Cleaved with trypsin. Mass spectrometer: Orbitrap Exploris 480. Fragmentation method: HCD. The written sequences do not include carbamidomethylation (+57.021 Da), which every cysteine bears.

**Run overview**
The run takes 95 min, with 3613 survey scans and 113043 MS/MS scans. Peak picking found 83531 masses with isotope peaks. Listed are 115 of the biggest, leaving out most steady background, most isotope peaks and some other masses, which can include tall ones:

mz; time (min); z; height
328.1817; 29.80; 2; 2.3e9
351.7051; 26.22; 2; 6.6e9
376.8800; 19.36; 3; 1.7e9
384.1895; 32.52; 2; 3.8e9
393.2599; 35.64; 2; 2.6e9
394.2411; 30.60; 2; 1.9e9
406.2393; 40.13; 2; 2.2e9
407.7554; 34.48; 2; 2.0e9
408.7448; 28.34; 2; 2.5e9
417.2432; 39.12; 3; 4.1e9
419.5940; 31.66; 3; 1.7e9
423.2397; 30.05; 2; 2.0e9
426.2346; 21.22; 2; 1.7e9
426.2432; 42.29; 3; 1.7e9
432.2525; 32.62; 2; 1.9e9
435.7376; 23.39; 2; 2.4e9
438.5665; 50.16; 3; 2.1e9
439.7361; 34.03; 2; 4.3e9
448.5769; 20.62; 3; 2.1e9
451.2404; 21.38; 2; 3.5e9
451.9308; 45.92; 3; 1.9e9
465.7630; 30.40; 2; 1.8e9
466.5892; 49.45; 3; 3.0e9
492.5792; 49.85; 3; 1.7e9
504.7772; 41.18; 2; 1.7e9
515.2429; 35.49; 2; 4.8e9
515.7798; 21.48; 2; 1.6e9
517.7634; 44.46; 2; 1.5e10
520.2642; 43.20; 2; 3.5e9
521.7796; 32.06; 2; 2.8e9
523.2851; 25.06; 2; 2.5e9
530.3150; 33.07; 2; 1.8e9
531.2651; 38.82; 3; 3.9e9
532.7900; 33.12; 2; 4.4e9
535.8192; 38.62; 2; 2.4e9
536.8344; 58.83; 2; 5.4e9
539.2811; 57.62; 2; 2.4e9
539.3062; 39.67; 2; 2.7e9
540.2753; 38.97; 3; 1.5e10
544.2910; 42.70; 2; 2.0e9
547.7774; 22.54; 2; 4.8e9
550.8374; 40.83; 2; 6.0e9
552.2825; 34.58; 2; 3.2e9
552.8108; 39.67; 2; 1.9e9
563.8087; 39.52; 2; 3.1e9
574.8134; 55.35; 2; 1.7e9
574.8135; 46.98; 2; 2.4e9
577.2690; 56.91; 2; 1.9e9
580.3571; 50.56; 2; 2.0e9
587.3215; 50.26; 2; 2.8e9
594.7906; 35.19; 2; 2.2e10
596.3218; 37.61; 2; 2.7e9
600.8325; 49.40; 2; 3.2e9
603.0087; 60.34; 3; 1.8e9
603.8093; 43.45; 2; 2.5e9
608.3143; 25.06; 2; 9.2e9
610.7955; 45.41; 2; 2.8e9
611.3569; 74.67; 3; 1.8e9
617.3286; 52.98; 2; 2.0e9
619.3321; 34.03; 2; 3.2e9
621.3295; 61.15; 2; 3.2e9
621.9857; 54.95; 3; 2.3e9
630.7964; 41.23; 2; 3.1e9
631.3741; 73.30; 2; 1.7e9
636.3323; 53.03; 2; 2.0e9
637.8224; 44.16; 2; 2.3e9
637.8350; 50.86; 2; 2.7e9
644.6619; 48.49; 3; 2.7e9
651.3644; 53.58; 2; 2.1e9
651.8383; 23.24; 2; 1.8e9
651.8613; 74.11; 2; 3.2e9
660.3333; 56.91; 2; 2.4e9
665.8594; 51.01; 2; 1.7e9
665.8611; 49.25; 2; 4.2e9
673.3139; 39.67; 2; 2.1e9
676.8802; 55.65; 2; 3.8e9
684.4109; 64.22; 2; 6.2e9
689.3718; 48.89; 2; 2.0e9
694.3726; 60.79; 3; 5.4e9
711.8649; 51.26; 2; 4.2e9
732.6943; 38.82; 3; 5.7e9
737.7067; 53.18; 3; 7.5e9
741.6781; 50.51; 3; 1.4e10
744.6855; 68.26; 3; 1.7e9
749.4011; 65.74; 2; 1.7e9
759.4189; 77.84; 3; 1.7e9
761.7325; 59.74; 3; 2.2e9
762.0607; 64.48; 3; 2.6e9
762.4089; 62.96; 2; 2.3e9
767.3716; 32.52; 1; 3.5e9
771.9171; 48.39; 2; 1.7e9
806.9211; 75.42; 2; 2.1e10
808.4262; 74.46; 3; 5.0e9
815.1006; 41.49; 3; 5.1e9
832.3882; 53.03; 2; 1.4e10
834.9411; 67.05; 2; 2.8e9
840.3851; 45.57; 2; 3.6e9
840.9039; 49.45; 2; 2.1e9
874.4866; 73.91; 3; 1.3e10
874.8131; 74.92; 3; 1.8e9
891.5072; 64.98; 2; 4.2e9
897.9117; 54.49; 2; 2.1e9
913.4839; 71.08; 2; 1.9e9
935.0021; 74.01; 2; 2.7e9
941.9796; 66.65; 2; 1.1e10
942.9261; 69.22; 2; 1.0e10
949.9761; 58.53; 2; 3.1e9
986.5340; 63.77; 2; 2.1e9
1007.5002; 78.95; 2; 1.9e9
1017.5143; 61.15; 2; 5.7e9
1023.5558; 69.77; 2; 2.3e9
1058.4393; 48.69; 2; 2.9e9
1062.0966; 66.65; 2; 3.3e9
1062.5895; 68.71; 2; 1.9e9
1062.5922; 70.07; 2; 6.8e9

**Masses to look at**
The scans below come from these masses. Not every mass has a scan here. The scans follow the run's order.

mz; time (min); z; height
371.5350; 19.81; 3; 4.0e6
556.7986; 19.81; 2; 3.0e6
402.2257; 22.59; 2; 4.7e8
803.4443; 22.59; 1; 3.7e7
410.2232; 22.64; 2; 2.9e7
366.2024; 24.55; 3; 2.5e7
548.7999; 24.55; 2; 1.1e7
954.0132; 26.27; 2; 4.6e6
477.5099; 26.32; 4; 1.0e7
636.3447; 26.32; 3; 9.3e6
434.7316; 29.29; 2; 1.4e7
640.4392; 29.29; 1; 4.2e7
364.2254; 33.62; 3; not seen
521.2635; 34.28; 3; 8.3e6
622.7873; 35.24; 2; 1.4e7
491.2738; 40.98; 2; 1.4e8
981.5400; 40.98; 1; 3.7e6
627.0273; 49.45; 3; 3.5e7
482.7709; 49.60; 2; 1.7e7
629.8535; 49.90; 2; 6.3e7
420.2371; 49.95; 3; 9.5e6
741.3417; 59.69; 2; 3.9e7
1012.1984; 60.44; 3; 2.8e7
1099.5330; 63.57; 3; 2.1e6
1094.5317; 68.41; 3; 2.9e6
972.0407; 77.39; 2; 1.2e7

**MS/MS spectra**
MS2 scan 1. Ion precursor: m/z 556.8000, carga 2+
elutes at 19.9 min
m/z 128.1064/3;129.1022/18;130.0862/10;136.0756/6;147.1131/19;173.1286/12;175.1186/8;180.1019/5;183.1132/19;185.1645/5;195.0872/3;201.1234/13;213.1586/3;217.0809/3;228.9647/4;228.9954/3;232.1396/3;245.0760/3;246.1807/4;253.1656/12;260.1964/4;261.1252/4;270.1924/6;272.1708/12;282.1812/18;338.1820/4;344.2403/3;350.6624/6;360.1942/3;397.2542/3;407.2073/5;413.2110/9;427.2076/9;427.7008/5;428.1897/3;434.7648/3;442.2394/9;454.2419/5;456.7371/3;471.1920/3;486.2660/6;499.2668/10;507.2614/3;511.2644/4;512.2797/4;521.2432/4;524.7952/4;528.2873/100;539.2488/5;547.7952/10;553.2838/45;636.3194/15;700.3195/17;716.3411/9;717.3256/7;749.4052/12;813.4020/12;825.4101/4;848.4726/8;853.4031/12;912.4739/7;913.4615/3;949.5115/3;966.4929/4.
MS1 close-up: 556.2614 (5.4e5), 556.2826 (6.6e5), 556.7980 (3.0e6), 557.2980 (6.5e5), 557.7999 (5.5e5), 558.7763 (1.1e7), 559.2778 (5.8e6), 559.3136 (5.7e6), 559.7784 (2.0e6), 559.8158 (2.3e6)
Peaks accounted for:
a2: 173.1286
y1: 175.1186
b2-18: 183.1132
b2: 201.1234
y2: 232.1396
b3-18: 282.1812
y6^2+: 350.6624
internal-VIM[Oxidation]: 360.1942
y7^2+: 407.2073
y8^2+: 456.7371
y9^2+: 507.2614
p-64^2+: 524.7952
p-18^2+: 547.7952
y5: 553.2838
y6-64: 636.3194
y6: 700.3195
y7-64: 749.4052
y7: 813.4020
y8-64: 848.4726
y8: 912.4739
Sequence: VTVIM[Oxidation]PSHGR, very strong

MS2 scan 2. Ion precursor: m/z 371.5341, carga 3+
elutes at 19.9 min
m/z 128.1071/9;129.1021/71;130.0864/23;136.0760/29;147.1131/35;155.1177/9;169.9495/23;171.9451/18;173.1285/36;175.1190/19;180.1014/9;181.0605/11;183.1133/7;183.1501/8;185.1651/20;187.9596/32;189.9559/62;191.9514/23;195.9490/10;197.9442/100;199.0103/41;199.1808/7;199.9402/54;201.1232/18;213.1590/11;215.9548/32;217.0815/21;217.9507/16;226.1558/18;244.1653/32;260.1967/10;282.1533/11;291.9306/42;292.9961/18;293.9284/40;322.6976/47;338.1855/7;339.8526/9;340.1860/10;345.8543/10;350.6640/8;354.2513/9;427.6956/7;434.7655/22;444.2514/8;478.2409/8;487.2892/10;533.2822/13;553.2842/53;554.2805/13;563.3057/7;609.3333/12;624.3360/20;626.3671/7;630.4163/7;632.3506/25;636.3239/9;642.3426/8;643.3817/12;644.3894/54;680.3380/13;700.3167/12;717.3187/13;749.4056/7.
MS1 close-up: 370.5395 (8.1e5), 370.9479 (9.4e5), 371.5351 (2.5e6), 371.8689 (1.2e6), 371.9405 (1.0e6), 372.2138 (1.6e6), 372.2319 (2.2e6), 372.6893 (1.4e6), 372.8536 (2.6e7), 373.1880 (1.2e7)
The same neutral mass as scan 1, in a different charge state and at about the same time. Recurring here: scan 1's b2, y1, y5, y6 and y6^2+.
Peaks accounted for:
a2: 173.1285
y1: 175.1190
b2-18: 183.1133
b2: 201.1232
y6^2+: 350.6640
y5: 553.2842
y6-64: 636.3239
y6: 700.3167
y7-64: 749.4056
Sequence: VTVIM[Oxidation]PSHGR, strong

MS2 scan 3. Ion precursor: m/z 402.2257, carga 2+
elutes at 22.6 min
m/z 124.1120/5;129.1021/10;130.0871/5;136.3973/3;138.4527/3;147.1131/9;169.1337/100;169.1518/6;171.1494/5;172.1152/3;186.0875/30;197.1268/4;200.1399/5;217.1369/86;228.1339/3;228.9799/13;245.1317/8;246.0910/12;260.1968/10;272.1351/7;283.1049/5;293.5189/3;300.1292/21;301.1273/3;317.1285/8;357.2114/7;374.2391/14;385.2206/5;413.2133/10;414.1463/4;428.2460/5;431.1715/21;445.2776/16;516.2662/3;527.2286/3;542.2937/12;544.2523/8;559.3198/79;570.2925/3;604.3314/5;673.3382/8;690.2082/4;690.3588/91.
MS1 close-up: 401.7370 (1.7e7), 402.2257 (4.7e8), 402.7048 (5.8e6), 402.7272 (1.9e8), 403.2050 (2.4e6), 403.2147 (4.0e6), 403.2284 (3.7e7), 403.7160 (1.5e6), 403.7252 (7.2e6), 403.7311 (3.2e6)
Peaks accounted for:
y1-18: 129.1021
y1-17: 130.0871
y1: 147.1131
internal-NA: 186.0875
internal-NI-28: 200.1399
a2: 217.1369
internal-NI: 228.1339
b2: 245.1317
internal-MN: 246.0910
y2: 260.1968
internal-NAN: 300.1292
internal-MNA: 317.1285
y3-17: 357.2114
y3: 374.2391
internal-NANI: 413.2133
y4-17: 428.2460
internal-MNAN: 431.1715
y4: 445.2776
b5-17: 527.2286
y5-17: 542.2937
b5: 544.2523
y5: 559.3198
y6-17: 673.3382
y6: 690.3588
Sequence: IMNANIK, very strong

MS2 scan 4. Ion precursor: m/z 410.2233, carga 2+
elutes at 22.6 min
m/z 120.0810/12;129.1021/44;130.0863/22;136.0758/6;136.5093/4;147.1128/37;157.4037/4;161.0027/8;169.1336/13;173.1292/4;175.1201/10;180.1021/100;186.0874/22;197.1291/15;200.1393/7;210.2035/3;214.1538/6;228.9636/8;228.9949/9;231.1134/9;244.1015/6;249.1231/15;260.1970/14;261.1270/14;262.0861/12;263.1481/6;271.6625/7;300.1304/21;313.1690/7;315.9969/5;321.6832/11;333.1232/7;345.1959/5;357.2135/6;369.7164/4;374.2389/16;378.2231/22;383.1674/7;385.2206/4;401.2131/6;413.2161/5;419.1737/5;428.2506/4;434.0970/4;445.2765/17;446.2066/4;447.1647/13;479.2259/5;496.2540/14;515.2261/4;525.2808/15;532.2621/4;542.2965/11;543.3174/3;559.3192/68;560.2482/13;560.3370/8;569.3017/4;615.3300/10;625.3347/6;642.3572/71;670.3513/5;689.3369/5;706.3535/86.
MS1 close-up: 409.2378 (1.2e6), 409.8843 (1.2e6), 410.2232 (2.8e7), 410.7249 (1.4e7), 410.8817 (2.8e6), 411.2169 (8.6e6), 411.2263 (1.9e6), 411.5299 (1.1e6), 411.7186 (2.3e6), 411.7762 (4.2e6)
Compared with scan 3, this peptide measures about 16.00 Da heavier. The peaks in common include that scan's y1, y2, y3, y4 and y5. Moved by the same mass: scan 3's b2 to 261.1270, b5 to 560.2482, y6 to 706.3535.
Peaks accounted for:
y1-18: 129.1021
y1-17: 130.0863
y1: 147.1128
b2-64: 197.1291
y2: 260.1970
b2: 261.1270
internal-NAN: 300.1304
internal-M[Oxidation]NA: 333.1232
y3-17: 357.2135
y3: 374.2389
p-64^2+: 378.2231
p-18^2+: 401.2131
internal-NANI: 413.2161
y4-17: 428.2506
y4: 445.2765
b4: 446.2066
internal-M[Oxidation]NAN: 447.1647
b5-64: 496.2540
y5-17: 542.2965
y5: 559.3192
b5: 560.2482
y6-64: 642.3572
y6: 706.3535
Sequence: IM[Oxidation]NANIK, very strong

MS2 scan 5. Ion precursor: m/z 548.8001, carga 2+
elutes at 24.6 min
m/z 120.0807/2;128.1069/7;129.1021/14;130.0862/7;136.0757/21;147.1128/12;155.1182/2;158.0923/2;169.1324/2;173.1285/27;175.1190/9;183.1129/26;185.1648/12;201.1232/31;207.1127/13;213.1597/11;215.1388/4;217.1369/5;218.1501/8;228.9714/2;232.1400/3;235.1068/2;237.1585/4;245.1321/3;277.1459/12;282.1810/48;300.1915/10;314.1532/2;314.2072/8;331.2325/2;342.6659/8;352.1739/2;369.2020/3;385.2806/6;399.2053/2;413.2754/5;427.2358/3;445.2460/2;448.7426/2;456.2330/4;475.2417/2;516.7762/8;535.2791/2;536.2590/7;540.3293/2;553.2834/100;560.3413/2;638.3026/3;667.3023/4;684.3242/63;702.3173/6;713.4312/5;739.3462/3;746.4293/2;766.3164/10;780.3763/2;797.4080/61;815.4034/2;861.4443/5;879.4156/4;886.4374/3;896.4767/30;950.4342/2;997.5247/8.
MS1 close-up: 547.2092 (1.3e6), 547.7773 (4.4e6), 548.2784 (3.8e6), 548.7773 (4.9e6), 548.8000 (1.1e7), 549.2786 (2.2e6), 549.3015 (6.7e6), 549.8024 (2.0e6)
Compared with scan 2, the neutral mass is about 15.99 Da lighter. The peaks in common include scan 2's b2, y1 and y5. Moved by the same mass, divided by the ion's charge: scan 2's y6 to 684.3242, y6^2+ to 342.6659.
Peaks accounted for:
y1-17: 158.0923
a2: 173.1285
y1: 175.1190
b2-18: 183.1129
internal-VI-28: 185.1648
b2: 201.1232
internal-VI: 213.1597
internal-IM-28: 217.1369
y2: 232.1400
internal-IM: 245.1321
y5^2+: 277.1459
b3-18: 282.1810
b3: 300.1915
internal-TVI: 314.2072
y6^2+: 342.6659
y3-17: 352.1739
y3: 369.2020
a4: 385.2806
y7^2+: 399.2053
b4: 413.2754
internal-TVIM: 445.2460
y8^2+: 448.7426
y4: 456.2330
y5-18: 535.2791
y5-17: 536.2590
y5: 553.2834
y6-17: 667.3023
y6: 684.3242
y7-17: 780.3763
y7: 797.4080
y8: 896.4767
y9: 997.5247
Sequence: VTVIMPSHGR, very strong

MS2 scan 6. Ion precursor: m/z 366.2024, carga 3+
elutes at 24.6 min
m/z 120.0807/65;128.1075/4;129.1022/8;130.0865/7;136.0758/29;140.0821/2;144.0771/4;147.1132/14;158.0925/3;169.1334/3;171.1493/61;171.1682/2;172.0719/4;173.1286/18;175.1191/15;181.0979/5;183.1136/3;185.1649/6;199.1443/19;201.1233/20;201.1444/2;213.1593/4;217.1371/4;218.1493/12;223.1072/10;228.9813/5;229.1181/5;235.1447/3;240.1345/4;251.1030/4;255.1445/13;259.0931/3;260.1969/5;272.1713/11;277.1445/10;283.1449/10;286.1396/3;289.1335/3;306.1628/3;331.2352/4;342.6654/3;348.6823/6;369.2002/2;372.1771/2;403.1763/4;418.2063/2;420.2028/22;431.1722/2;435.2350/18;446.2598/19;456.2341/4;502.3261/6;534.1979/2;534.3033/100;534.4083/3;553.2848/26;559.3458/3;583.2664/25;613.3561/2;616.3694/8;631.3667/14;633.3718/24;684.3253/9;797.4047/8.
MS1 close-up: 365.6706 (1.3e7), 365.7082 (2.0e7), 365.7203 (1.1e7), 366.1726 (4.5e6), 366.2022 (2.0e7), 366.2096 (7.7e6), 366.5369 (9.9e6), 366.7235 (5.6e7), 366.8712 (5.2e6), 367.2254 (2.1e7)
Same neutral mass as scan 5, at another charge and at about the same time. Shared peaks include scan 5's y1, y3, y4, y5, y5^2+, y6, y6^2+ and y7.
Peaks accounted for:
y1-17: 158.0925
a2: 173.1286
y1: 175.1191
b2-18: 183.1136
b2: 201.1233
y5^2+: 277.1445
y6^2+: 342.6654
y3: 369.2002
y4: 456.2341
y5: 553.2848
y6: 684.3253
y7: 797.4047
Sequence: VTVIMPSHGR, very strong

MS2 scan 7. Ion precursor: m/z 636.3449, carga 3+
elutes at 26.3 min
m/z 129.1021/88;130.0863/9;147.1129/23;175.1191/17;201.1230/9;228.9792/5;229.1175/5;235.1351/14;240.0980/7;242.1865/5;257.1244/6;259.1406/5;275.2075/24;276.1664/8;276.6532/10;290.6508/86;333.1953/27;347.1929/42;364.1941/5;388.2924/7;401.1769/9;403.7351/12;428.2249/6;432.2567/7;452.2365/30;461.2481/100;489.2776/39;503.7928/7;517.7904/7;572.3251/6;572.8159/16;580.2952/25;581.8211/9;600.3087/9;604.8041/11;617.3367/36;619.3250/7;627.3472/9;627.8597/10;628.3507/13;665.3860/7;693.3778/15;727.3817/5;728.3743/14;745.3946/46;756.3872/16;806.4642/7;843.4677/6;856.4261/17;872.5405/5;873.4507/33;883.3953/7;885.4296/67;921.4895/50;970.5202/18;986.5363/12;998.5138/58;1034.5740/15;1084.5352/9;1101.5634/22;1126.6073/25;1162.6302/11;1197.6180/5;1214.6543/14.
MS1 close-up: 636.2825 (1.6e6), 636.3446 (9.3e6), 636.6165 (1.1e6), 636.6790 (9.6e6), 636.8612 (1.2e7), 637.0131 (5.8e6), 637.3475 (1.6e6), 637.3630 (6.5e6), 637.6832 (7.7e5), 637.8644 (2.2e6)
Peaks accounted for:
y1: 175.1191
internal-VT: 201.1230
internal-LD: 229.1175
internal-QQ: 257.1244
y2-17: 259.1406
y2: 276.1664
b5^2+: 290.6508
b6^2+: 347.1929
y7-18^2+: 364.1941
b7^2+: 403.7351
y8-18^2+: 428.2249
y4: 432.2567
b4: 452.2365
b8^2+: 461.2481
y5: 489.2776
b9^2+: 517.7904
b10-18^2+: 572.8159
b5: 580.2952
b10^2+: 581.8211
y6-17: 600.3087
y6: 617.3367
a6: 665.3860
b6: 693.3778
y7-18: 727.3817
y7-17: 728.3743
y7: 745.3946
b7: 806.4642
y8-17: 856.4261
y8: 873.4507
b8: 921.4895
y9: 986.5363
b9: 1034.5740
y10-17: 1084.5352
y10: 1101.5634
b10: 1162.6302
y11-17: 1197.6180
y11: 1214.6543
Sequence: RTGHQILDIQQQGGVTR, very strong

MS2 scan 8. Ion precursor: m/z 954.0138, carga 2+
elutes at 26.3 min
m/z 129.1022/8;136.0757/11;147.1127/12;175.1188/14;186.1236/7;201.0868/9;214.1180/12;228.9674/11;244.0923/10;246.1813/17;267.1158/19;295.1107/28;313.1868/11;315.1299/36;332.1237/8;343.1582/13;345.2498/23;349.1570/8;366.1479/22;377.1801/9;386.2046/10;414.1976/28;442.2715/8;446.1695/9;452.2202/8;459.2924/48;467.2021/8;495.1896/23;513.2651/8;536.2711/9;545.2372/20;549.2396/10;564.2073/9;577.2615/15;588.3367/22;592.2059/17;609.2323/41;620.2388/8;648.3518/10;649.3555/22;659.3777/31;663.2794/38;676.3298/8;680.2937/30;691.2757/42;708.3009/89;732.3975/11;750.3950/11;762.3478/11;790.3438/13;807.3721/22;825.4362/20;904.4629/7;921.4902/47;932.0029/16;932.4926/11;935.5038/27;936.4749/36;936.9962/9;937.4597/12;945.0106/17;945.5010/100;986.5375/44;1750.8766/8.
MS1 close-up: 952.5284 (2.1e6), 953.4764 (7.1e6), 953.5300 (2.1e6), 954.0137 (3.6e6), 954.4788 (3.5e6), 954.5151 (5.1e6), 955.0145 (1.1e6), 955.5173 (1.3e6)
Same neutral mass as scan 7, at another charge and at about the same time. Shared peaks include scan 7's b8, y1 and y9.
Peaks accounted for:
y1: 175.1188
y15^2+: 825.4362
b8-17: 904.4629
b8: 921.4902
p-18^2+: 945.0106
p-17^2+: 945.5010
y9: 986.5375
Sequence: RTGHQILDIQQQGGVTR, weak

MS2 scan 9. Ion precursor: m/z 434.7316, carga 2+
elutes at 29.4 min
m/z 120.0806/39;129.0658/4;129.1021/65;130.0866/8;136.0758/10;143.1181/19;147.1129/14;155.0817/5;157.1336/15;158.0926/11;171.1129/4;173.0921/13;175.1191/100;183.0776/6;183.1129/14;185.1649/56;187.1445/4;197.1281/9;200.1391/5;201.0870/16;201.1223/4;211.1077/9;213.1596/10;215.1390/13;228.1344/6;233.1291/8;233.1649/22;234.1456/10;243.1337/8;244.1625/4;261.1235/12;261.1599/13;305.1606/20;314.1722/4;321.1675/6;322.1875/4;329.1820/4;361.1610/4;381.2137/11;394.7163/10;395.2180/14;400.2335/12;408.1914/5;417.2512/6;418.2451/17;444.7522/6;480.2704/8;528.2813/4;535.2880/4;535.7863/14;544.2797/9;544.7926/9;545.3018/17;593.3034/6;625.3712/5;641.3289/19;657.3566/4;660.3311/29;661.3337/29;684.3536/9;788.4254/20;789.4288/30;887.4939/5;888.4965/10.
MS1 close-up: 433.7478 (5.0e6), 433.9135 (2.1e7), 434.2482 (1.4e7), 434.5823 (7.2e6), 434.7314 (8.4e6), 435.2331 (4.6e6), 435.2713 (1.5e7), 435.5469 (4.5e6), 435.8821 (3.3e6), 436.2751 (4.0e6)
Peaks accounted for:
imm F: 120.0806
y1-18: 129.1021
y1-17: 130.0866
imm Y: 136.0758
y1: 147.1129
a2: 200.1391
b2-17: 211.1077
b2: 228.1344
y2: 234.1456
y5^2+: 321.1675
y3: 381.2137
y4: 544.2797
y5: 641.3289
Sequence: LNPYFSK, strong
Looks chimeric with: VIEAVKDQLER, charge 3, m/z 433.91; its peaks: y1 175.1191, b2 213.1596, y4 545.3018, y5 660.3311, y6 788.4254, y7 887.4939

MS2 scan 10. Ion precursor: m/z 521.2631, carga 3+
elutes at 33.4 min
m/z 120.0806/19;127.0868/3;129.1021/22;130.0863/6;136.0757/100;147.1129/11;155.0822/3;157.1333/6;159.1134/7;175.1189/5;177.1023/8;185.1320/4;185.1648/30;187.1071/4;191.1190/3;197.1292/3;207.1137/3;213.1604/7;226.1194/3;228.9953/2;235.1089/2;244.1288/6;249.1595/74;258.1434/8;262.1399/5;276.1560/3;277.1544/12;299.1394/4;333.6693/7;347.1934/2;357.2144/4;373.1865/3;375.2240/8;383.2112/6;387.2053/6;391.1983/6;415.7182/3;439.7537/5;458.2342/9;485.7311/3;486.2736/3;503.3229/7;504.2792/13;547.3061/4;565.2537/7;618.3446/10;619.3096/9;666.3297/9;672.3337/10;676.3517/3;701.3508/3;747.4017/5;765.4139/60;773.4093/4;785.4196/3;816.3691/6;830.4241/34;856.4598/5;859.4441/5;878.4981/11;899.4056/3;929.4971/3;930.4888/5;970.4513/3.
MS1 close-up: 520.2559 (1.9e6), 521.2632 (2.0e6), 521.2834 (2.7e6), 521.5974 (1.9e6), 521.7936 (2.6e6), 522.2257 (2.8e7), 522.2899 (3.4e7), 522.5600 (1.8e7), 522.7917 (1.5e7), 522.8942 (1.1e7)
Peaks accounted for:
imm F: 120.0806
y1: 175.1189
a2: 191.1190
y5^2+: 333.6693
y5: 666.3297
y12^2+: 672.3337
Sequence: AFPPGSPEIPQEHR, weak

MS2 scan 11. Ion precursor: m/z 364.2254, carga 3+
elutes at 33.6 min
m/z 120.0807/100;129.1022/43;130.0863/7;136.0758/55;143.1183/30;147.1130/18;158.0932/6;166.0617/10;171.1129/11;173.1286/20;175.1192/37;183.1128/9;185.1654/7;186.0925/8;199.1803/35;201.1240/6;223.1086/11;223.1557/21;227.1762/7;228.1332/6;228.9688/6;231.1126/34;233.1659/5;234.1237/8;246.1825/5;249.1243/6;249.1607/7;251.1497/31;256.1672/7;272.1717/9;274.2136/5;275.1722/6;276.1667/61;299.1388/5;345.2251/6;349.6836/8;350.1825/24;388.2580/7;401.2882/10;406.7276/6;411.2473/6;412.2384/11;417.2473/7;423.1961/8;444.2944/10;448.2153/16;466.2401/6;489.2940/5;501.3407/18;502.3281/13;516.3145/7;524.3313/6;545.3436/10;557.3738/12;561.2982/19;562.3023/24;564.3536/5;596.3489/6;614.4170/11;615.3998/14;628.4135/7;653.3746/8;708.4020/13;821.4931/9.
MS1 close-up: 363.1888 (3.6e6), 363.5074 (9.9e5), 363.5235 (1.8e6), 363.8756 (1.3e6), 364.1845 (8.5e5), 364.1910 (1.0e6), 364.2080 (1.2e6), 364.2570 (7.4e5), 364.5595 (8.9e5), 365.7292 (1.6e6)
Peaks accounted for:
a2: 129.1022
y1-17: 130.0863
imm Y: 136.0758
y1: 147.1130
y2: 246.1825
y7^2+: 411.2473
y5: 545.3436
y6: 708.4020
y7: 821.4931
Sequence: GVIIYNKGVK, moderate

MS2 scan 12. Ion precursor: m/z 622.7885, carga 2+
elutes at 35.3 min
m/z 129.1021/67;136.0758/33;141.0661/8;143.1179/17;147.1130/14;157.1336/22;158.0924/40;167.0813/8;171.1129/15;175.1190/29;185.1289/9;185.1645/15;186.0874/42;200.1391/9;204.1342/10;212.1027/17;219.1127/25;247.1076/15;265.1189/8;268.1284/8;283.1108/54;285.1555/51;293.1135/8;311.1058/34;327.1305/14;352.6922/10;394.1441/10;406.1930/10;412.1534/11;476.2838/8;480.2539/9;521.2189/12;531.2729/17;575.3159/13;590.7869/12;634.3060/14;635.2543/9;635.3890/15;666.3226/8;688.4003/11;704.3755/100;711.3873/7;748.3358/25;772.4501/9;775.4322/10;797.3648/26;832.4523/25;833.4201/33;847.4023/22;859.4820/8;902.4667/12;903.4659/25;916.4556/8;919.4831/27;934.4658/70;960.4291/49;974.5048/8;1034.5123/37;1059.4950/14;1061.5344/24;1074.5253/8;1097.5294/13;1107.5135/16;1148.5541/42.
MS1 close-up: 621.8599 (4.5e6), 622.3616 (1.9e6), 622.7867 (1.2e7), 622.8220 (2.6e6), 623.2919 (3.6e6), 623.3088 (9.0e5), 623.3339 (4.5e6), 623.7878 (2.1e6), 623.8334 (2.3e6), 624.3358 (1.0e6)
Peaks accounted for:
imm Y: 136.0758
a2: 158.0924
y1: 175.1190
b2: 186.0874
b3-17: 268.1284
b3: 285.1555
y4: 480.2539
y6: 666.3226
y7: 797.3648
y8: 960.4291
y9: 1059.4950
Sequence: NAVYMADAYAR, very strong

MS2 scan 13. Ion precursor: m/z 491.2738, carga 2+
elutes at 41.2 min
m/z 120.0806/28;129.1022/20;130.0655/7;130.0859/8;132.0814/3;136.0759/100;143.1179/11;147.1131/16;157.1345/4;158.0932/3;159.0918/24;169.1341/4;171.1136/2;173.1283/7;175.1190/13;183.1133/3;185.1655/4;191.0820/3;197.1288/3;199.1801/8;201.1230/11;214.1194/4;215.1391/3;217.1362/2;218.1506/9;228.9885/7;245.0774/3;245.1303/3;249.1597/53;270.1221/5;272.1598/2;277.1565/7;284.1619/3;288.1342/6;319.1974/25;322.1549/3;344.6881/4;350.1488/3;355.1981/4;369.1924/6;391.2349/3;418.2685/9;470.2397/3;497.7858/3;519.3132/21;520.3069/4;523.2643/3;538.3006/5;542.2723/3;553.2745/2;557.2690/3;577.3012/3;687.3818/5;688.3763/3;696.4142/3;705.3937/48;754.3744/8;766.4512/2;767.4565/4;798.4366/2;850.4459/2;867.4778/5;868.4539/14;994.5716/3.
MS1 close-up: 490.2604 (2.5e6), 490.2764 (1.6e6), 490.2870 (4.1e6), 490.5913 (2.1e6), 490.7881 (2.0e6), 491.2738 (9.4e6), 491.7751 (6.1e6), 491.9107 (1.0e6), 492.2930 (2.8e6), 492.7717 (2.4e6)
Peaks accounted for:
y1-18: 129.1022
y1-17: 130.0859
imm Y: 136.0759
y1: 147.1131
imm W: 159.0918
y2-17: 201.1230
y2: 218.1506
a2: 249.1597
internal-WT-18: 270.1221
internal-VTA: 272.1598
b2: 277.1565
internal-WT: 288.1342
y3: 319.1974
internal-YW-28: 322.1549
y6-17^2+: 344.6881
internal-YW: 350.1488
y4: 418.2685
y5: 519.3132
y6-18: 687.3818
y6-17: 688.3763
y6: 705.3937
y7-18: 850.4459
y7: 868.4539
Sequence: LYWTVTAK, very strong

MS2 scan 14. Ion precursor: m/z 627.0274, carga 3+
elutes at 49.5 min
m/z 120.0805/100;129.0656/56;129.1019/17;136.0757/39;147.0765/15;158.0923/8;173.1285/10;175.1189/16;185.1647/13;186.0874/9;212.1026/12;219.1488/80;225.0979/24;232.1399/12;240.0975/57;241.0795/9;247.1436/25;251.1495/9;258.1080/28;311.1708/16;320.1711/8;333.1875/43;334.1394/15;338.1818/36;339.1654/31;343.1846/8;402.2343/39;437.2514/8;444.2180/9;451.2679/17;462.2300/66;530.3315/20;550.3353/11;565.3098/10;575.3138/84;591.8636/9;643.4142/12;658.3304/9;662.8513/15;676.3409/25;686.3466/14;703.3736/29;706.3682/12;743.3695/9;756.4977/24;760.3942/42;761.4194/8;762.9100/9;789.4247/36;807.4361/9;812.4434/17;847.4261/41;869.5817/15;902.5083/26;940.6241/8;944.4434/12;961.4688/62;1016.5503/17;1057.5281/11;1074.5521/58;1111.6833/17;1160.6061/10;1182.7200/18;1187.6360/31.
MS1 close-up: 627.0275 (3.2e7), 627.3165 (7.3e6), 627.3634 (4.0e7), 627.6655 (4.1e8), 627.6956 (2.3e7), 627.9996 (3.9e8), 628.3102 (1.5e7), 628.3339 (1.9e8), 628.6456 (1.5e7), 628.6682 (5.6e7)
Peaks accounted for:
imm F: 120.0805
y1-18: 129.1019
imm Y: 136.0757
a2: 219.1488
b2: 247.1436
y4: 402.2343
y5: 530.3315
y12^2+: 591.8636
y6: 643.4142
y7: 756.4977
y8: 869.5817
y9: 940.6241
y11: 1111.6833
y12: 1182.7200
Sequence: FVYSTVAGNAILIKPASK, very strong

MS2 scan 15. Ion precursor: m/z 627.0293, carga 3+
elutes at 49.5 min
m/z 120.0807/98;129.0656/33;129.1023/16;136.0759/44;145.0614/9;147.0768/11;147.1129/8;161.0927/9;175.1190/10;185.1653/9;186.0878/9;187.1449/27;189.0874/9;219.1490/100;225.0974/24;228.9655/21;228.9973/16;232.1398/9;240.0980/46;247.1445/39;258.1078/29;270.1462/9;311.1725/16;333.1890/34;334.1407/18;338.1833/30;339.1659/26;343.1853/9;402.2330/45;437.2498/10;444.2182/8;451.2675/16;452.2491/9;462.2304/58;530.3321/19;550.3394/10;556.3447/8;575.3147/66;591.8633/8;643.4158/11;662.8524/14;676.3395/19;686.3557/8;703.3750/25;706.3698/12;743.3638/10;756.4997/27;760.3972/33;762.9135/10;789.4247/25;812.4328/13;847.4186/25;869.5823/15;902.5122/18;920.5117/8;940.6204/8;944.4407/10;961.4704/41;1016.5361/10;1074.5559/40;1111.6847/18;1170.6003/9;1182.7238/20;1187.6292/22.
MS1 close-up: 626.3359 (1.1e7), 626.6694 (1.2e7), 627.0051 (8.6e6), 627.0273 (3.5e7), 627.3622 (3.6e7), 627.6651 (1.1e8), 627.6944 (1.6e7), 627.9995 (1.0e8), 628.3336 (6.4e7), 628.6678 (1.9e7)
Same precursor as scan 14 and at about the same time. Shared peaks include that scan's y5, y6, y7, y8, y9, y11, y12 and y12^2+.
Peaks accounted for:
imm F: 120.0807
y1-18: 129.1023
imm Y: 136.0759
y1: 147.1129
a2: 219.1490
b2: 247.1445
y4: 402.2330
y5: 530.3321
y11^2+: 556.3447
y12^2+: 591.8633
y6: 643.4158
y7: 756.4997
y8: 869.5823
y9: 940.6204
y11: 1111.6847
y12: 1182.7238
Sequence: FVYSTVAGNAILIKPASK, very strong

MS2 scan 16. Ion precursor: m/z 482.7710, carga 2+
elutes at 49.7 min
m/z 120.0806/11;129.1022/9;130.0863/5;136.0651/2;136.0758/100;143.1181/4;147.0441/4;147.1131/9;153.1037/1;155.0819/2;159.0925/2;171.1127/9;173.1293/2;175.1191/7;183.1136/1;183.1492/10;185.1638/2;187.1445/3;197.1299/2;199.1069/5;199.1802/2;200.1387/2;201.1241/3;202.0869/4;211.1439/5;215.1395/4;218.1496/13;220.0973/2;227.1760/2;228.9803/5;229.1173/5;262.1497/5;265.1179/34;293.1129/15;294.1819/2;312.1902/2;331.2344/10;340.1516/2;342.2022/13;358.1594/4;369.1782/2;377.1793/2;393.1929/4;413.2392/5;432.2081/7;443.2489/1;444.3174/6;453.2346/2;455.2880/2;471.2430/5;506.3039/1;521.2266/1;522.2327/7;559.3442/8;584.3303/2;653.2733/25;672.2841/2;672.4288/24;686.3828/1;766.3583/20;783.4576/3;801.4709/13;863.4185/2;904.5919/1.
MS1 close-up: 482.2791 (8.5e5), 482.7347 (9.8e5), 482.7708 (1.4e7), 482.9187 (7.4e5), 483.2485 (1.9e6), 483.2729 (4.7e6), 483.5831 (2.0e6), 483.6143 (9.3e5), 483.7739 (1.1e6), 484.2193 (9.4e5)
Peaks accounted for: no ion series assigned
Sequence: unassigned

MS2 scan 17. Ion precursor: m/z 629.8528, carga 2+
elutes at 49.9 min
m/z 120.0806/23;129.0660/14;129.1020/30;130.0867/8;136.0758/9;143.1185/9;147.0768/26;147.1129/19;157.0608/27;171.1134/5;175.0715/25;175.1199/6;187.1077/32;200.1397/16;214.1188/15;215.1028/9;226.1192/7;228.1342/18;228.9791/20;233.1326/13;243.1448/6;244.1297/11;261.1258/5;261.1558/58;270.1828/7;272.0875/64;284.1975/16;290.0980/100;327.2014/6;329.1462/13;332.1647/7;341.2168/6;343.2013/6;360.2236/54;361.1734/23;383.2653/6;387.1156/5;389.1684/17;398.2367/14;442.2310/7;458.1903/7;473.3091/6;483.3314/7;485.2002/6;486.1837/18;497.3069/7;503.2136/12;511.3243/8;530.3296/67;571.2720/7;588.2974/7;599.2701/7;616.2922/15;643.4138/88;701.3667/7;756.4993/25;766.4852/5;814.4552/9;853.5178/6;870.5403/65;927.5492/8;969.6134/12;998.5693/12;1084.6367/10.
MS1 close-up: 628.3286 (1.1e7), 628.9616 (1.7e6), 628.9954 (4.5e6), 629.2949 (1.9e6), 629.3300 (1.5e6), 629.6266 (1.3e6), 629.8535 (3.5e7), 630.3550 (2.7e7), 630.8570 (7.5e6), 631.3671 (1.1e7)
Peaks accounted for:
imm F: 120.0806
y1: 175.1199
a2: 233.1326
b2: 261.1258
b3: 332.1647
y4-17: 571.2720
y4: 588.2974
y5: 701.3667
y6: 814.4552
y7: 927.5492
y8: 998.5693
Sequence: M[Oxidation]IAILLEHFR, strong

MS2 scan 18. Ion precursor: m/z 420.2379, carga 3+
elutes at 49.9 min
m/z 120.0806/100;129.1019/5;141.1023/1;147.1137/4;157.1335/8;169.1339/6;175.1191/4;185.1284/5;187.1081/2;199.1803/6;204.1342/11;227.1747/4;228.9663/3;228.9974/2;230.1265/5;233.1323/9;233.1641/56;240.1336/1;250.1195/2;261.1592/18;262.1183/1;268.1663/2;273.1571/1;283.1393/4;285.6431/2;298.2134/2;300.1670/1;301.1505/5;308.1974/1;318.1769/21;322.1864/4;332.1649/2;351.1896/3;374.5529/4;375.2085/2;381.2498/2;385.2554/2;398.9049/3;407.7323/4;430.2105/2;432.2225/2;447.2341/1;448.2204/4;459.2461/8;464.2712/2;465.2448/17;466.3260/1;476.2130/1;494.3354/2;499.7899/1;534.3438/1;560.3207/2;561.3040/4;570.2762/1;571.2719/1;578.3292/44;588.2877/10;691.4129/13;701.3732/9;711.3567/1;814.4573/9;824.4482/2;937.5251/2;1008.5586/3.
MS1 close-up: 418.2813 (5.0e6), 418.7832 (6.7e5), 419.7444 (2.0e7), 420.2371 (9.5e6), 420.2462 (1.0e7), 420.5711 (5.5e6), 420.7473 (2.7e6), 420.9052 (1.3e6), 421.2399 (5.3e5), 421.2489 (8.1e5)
The same neutral mass as scan 17, in a different charge state and at about the same time. The peaks in common include that scan's b3, y1, y4, y5 and y6.
Peaks accounted for:
imm F: 120.0806
y1: 175.1191
y3^2+: 230.1265
a2: 233.1323
b3-64: 268.1663
y4-18^2+: 285.6431
internal-IAI: 298.2134
y2: 322.1864
b3: 332.1649
y5^2+: 351.1896
b4-64: 381.2498
p-64^3+: 398.9049
y6^2+: 407.7323
y3: 459.2461
y7^2+: 464.2712
b5-64: 494.3354
y8^2+: 499.7899
y4-18: 570.2762
y4: 588.2877
y5: 701.3732
y6: 814.4573
b8: 937.5251
Sequence: M[Oxidation]IAILLEHFR, very strong

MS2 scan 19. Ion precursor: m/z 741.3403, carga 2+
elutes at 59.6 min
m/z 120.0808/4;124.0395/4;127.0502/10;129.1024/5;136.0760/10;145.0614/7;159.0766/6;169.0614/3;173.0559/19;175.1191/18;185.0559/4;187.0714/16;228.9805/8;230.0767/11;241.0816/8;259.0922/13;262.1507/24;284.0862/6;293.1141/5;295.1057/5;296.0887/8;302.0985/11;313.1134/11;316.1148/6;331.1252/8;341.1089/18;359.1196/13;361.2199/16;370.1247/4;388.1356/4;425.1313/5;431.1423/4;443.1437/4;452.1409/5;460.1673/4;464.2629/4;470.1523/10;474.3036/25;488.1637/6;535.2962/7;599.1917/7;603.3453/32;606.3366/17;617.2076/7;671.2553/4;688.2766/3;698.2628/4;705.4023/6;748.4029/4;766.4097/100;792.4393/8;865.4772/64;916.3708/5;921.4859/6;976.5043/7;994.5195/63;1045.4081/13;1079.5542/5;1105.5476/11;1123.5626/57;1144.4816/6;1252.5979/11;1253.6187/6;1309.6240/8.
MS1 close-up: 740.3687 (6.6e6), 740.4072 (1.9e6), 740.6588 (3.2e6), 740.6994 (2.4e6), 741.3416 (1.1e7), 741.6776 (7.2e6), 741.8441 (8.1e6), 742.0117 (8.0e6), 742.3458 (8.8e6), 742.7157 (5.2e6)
Peaks accounted for: no ion series assigned
Sequence: unassigned

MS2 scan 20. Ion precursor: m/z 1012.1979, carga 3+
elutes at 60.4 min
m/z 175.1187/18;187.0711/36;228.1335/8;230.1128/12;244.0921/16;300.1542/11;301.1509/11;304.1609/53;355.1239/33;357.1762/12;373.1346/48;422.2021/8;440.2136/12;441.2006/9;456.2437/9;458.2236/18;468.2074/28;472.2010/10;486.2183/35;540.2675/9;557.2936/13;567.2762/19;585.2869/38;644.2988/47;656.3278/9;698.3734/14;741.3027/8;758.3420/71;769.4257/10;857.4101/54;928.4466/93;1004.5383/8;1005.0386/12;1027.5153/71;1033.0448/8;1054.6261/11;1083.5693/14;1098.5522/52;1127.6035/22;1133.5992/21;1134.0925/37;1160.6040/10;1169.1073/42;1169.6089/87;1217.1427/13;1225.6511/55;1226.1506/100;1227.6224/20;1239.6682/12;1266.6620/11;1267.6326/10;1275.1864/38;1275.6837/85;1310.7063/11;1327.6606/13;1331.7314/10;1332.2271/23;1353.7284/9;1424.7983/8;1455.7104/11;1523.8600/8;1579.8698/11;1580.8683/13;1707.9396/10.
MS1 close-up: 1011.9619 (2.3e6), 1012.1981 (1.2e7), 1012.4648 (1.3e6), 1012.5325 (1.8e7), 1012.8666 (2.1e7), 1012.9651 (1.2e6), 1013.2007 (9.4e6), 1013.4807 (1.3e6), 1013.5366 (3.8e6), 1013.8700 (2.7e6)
Peaks accounted for:
y1: 175.1187
b2: 187.0711
internal-TQ: 230.1128
b3: 244.0921
internal-GEI: 300.1542
internal-ATQ: 301.1509
y2: 304.1609
b4-18: 355.1239
internal-GGEI: 357.1762
b4: 373.1346
a5: 458.2236
b5-18: 468.2074
b5: 486.2183
a6: 557.2936
b6-18: 567.2762
b6: 585.2869
y5: 644.2988
b7: 698.3734
y6: 758.3420
y7: 857.4101
y8: 928.4466
b20^2+: 1004.5383
b20^2+ isotope: 1005.0386
y9: 1027.5153
y10: 1098.5522
b11: 1127.6035
y21^2+: 1133.5992
y21^2+ isotope: 1134.0925
y22-17^2+: 1160.6040
y22^2+: 1169.1073
y22^2+ isotope: 1169.6089
y23-17^2+: 1217.1427
y23^2+: 1225.6511
y23^2+ isotope: 1226.1506
y24-17^2+: 1266.6620
y24^2+: 1275.1864
y24^2+ isotope: 1275.6837
y12: 1327.6606
y25^2+: 1331.7314
y25^2+ isotope: 1332.2271
y14: 1455.7104
b15: 1579.8698
b15 isotope: 1580.8683
b17: 1707.9396
Sequence: EGGEIVIATTRPELLGATQAVAVNPQDER, very strong

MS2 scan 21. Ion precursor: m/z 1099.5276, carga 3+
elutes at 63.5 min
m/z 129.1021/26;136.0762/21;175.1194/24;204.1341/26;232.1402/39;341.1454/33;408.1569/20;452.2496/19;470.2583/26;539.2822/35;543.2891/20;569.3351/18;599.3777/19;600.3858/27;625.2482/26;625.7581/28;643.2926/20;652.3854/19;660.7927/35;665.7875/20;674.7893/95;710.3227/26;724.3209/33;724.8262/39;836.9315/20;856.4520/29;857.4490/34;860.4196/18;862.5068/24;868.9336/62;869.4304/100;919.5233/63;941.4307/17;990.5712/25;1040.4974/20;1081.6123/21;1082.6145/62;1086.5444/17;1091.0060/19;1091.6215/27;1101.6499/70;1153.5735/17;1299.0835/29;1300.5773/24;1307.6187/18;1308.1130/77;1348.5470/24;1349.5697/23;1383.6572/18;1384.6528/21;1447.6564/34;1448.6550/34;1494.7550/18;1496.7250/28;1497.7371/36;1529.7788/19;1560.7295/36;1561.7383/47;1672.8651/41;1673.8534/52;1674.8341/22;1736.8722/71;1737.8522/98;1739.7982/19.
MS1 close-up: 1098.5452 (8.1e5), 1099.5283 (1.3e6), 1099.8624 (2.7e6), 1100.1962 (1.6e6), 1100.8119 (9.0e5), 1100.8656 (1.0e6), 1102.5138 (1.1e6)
Peaks accounted for:
y1-18: 129.1021
imm Y: 136.0762
y2: 204.1341
internal-PAGD: 341.1454
b3: 408.1569
y4: 452.2496
y5: 539.2822
b11^2+: 625.2482
b12-18^2+: 665.7875
b12^2+: 674.7893
b13^2+: 724.3209
b13^2+ isotope: 724.8262
y18-64^2+: 836.9315
y18-17^2+: 860.4196
y8: 862.5068
y18^2+: 868.9336
y18^2+ isotope: 869.4304
y9: 919.5233
y10: 990.5712
y11: 1091.6215
y23^2+: 1153.5735
b12: 1348.5470
b13: 1447.6564
b13 isotope: 1448.6550
b14-64: 1496.7250
b14-64 isotope: 1497.7371
b14: 1560.7295
b14 isotope: 1561.7383
y18: 1736.8722
Sequence: YPM[Oxidation]PGDKADEEVVIPAGDTGM[Oxidation]TAGPILSTFGK, strong

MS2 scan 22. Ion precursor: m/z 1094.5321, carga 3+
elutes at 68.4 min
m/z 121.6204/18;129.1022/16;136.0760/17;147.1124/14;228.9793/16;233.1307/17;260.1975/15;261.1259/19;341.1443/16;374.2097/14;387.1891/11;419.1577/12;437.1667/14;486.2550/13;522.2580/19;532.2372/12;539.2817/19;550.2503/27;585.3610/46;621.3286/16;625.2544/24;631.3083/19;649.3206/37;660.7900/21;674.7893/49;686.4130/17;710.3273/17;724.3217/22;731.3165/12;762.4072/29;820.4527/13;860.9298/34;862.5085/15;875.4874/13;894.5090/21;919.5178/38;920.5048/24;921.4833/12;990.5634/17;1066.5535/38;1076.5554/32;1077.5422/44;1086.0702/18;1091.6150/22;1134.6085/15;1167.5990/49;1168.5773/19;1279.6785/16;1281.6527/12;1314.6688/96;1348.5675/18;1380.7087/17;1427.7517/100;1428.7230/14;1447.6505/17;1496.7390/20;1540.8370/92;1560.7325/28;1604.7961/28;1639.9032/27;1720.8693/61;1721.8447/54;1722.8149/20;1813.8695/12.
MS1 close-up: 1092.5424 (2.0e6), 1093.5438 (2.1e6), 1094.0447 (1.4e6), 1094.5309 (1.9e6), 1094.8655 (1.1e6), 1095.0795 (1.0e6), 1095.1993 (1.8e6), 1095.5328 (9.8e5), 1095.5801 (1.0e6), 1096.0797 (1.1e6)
Peaks accounted for:
y1-18: 129.1022
imm Y: 136.0760
y1: 147.1124
a2: 233.1307
b2: 261.1259
internal-PAGD: 341.1443
y5-17: 522.2580
y5: 539.2817
b11^2+: 625.2544
b12^2+: 674.7893
b13^2+: 724.3217
y18^2+: 860.9298
y8: 862.5085
y9: 919.5178
y10: 990.5634
y11: 1091.6150
y13: 1279.6785
b12: 1348.5675
y14: 1380.7087
b13: 1447.6505
b14: 1560.7325
y18: 1720.8693
Sequence: YPMP[Oxidation]GDKADEEVVIPAGDTGMTAGPILSTFGK as its M+1 isotope, weak; else YPM[Oxidation]PGDKADEEVVIPAGDTGMTAGPILSTFGK as its M+1 isotope, very weak
Same sequence; the site is what is uncertain.

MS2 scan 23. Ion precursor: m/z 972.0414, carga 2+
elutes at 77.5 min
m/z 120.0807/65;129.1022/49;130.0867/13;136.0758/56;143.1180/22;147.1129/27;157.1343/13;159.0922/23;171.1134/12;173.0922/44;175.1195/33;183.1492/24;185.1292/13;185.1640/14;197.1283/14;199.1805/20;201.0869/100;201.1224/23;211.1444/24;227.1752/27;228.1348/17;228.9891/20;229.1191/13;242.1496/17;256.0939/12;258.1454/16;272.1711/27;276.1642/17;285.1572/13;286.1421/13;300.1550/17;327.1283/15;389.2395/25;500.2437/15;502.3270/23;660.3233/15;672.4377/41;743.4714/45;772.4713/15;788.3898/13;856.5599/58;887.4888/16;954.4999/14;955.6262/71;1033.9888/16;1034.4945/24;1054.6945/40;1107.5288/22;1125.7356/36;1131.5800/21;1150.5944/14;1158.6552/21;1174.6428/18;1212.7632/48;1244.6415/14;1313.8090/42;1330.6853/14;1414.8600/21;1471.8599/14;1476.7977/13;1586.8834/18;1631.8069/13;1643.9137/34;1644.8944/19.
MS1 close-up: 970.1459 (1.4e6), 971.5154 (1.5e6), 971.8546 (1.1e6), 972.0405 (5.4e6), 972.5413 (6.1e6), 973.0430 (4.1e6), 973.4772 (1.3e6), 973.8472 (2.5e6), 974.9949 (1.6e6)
Peaks accounted for:
y1-18: 129.1022
y1-17: 130.0867
internal-AV-28: 143.1180
y1: 147.1129
internal-LA-28: 157.1343
internal-AV: 171.1134
a2: 173.0922
internal-LA: 185.1292
internal-LL-28: 199.1805
b2: 201.0869
internal-EV-28: 201.1224
internal-LL: 227.1752
internal-EV: 229.1191
internal-LAG: 242.1496
y2-18: 258.1454
internal-EVG: 286.1421
b3: 300.1550
y3: 389.2395
y4: 502.3270
y6: 672.4377
y7: 743.4714
y8: 856.5599
y9: 955.6262
y10: 1054.6945
y11: 1125.7356
y12: 1212.7632
y13: 1313.8090
y14: 1414.8600
y15: 1471.8599
y16: 1586.8834
y17: 1643.9137
Sequence: AEVGDGTTSAVVLAGLLLEK, very strong

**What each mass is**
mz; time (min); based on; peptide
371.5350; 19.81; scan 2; VTVIM[Oxidation]PSHGR
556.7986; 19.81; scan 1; VTVIM[Oxidation]PSHGR
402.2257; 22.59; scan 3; IMNANIK
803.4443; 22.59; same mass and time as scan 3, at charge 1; IMNANIK
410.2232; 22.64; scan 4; IM[Oxidation]NANIK
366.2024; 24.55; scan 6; VTVIMPSHGR
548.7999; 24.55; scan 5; VTVIMPSHGR
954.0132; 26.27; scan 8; RTGHQILDIQQQGGVTR (uncertain)
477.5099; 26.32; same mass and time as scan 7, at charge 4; RTGHQILDIQQQGGVTR
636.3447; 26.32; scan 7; RTGHQILDIQQQGGVTR
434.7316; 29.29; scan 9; LNPYFSK
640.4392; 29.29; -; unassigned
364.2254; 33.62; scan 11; GVIIYNKGVK (uncertain)
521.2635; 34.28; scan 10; AFPPGSPEIPQEHR (uncertain)
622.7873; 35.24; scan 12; NAVYMADAYAR
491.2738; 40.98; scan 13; LYWTVTAK
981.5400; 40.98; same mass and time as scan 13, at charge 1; LYWTVTAK
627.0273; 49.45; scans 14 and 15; FVYSTVAGNAILIKPASK
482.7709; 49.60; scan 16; unassigned
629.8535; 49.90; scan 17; M[Oxidation]IAILLEHFR
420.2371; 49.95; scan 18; M[Oxidation]IAILLEHFR
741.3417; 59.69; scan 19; unassigned
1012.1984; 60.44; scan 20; EGGEIVIATTRPELLGATQAVAVNPQDER
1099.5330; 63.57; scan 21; YPM[Oxidation]PGDKADEEVVIPAGDTGM[Oxidation]TAGPILSTFGK
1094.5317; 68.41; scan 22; YPMP[Oxidation]GDKADEEVVIPAGDTGMTAGPILSTFGK as its M+1 isotope (site uncertain)
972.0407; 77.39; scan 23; AEVGDGTTSAVVLAGLLLEK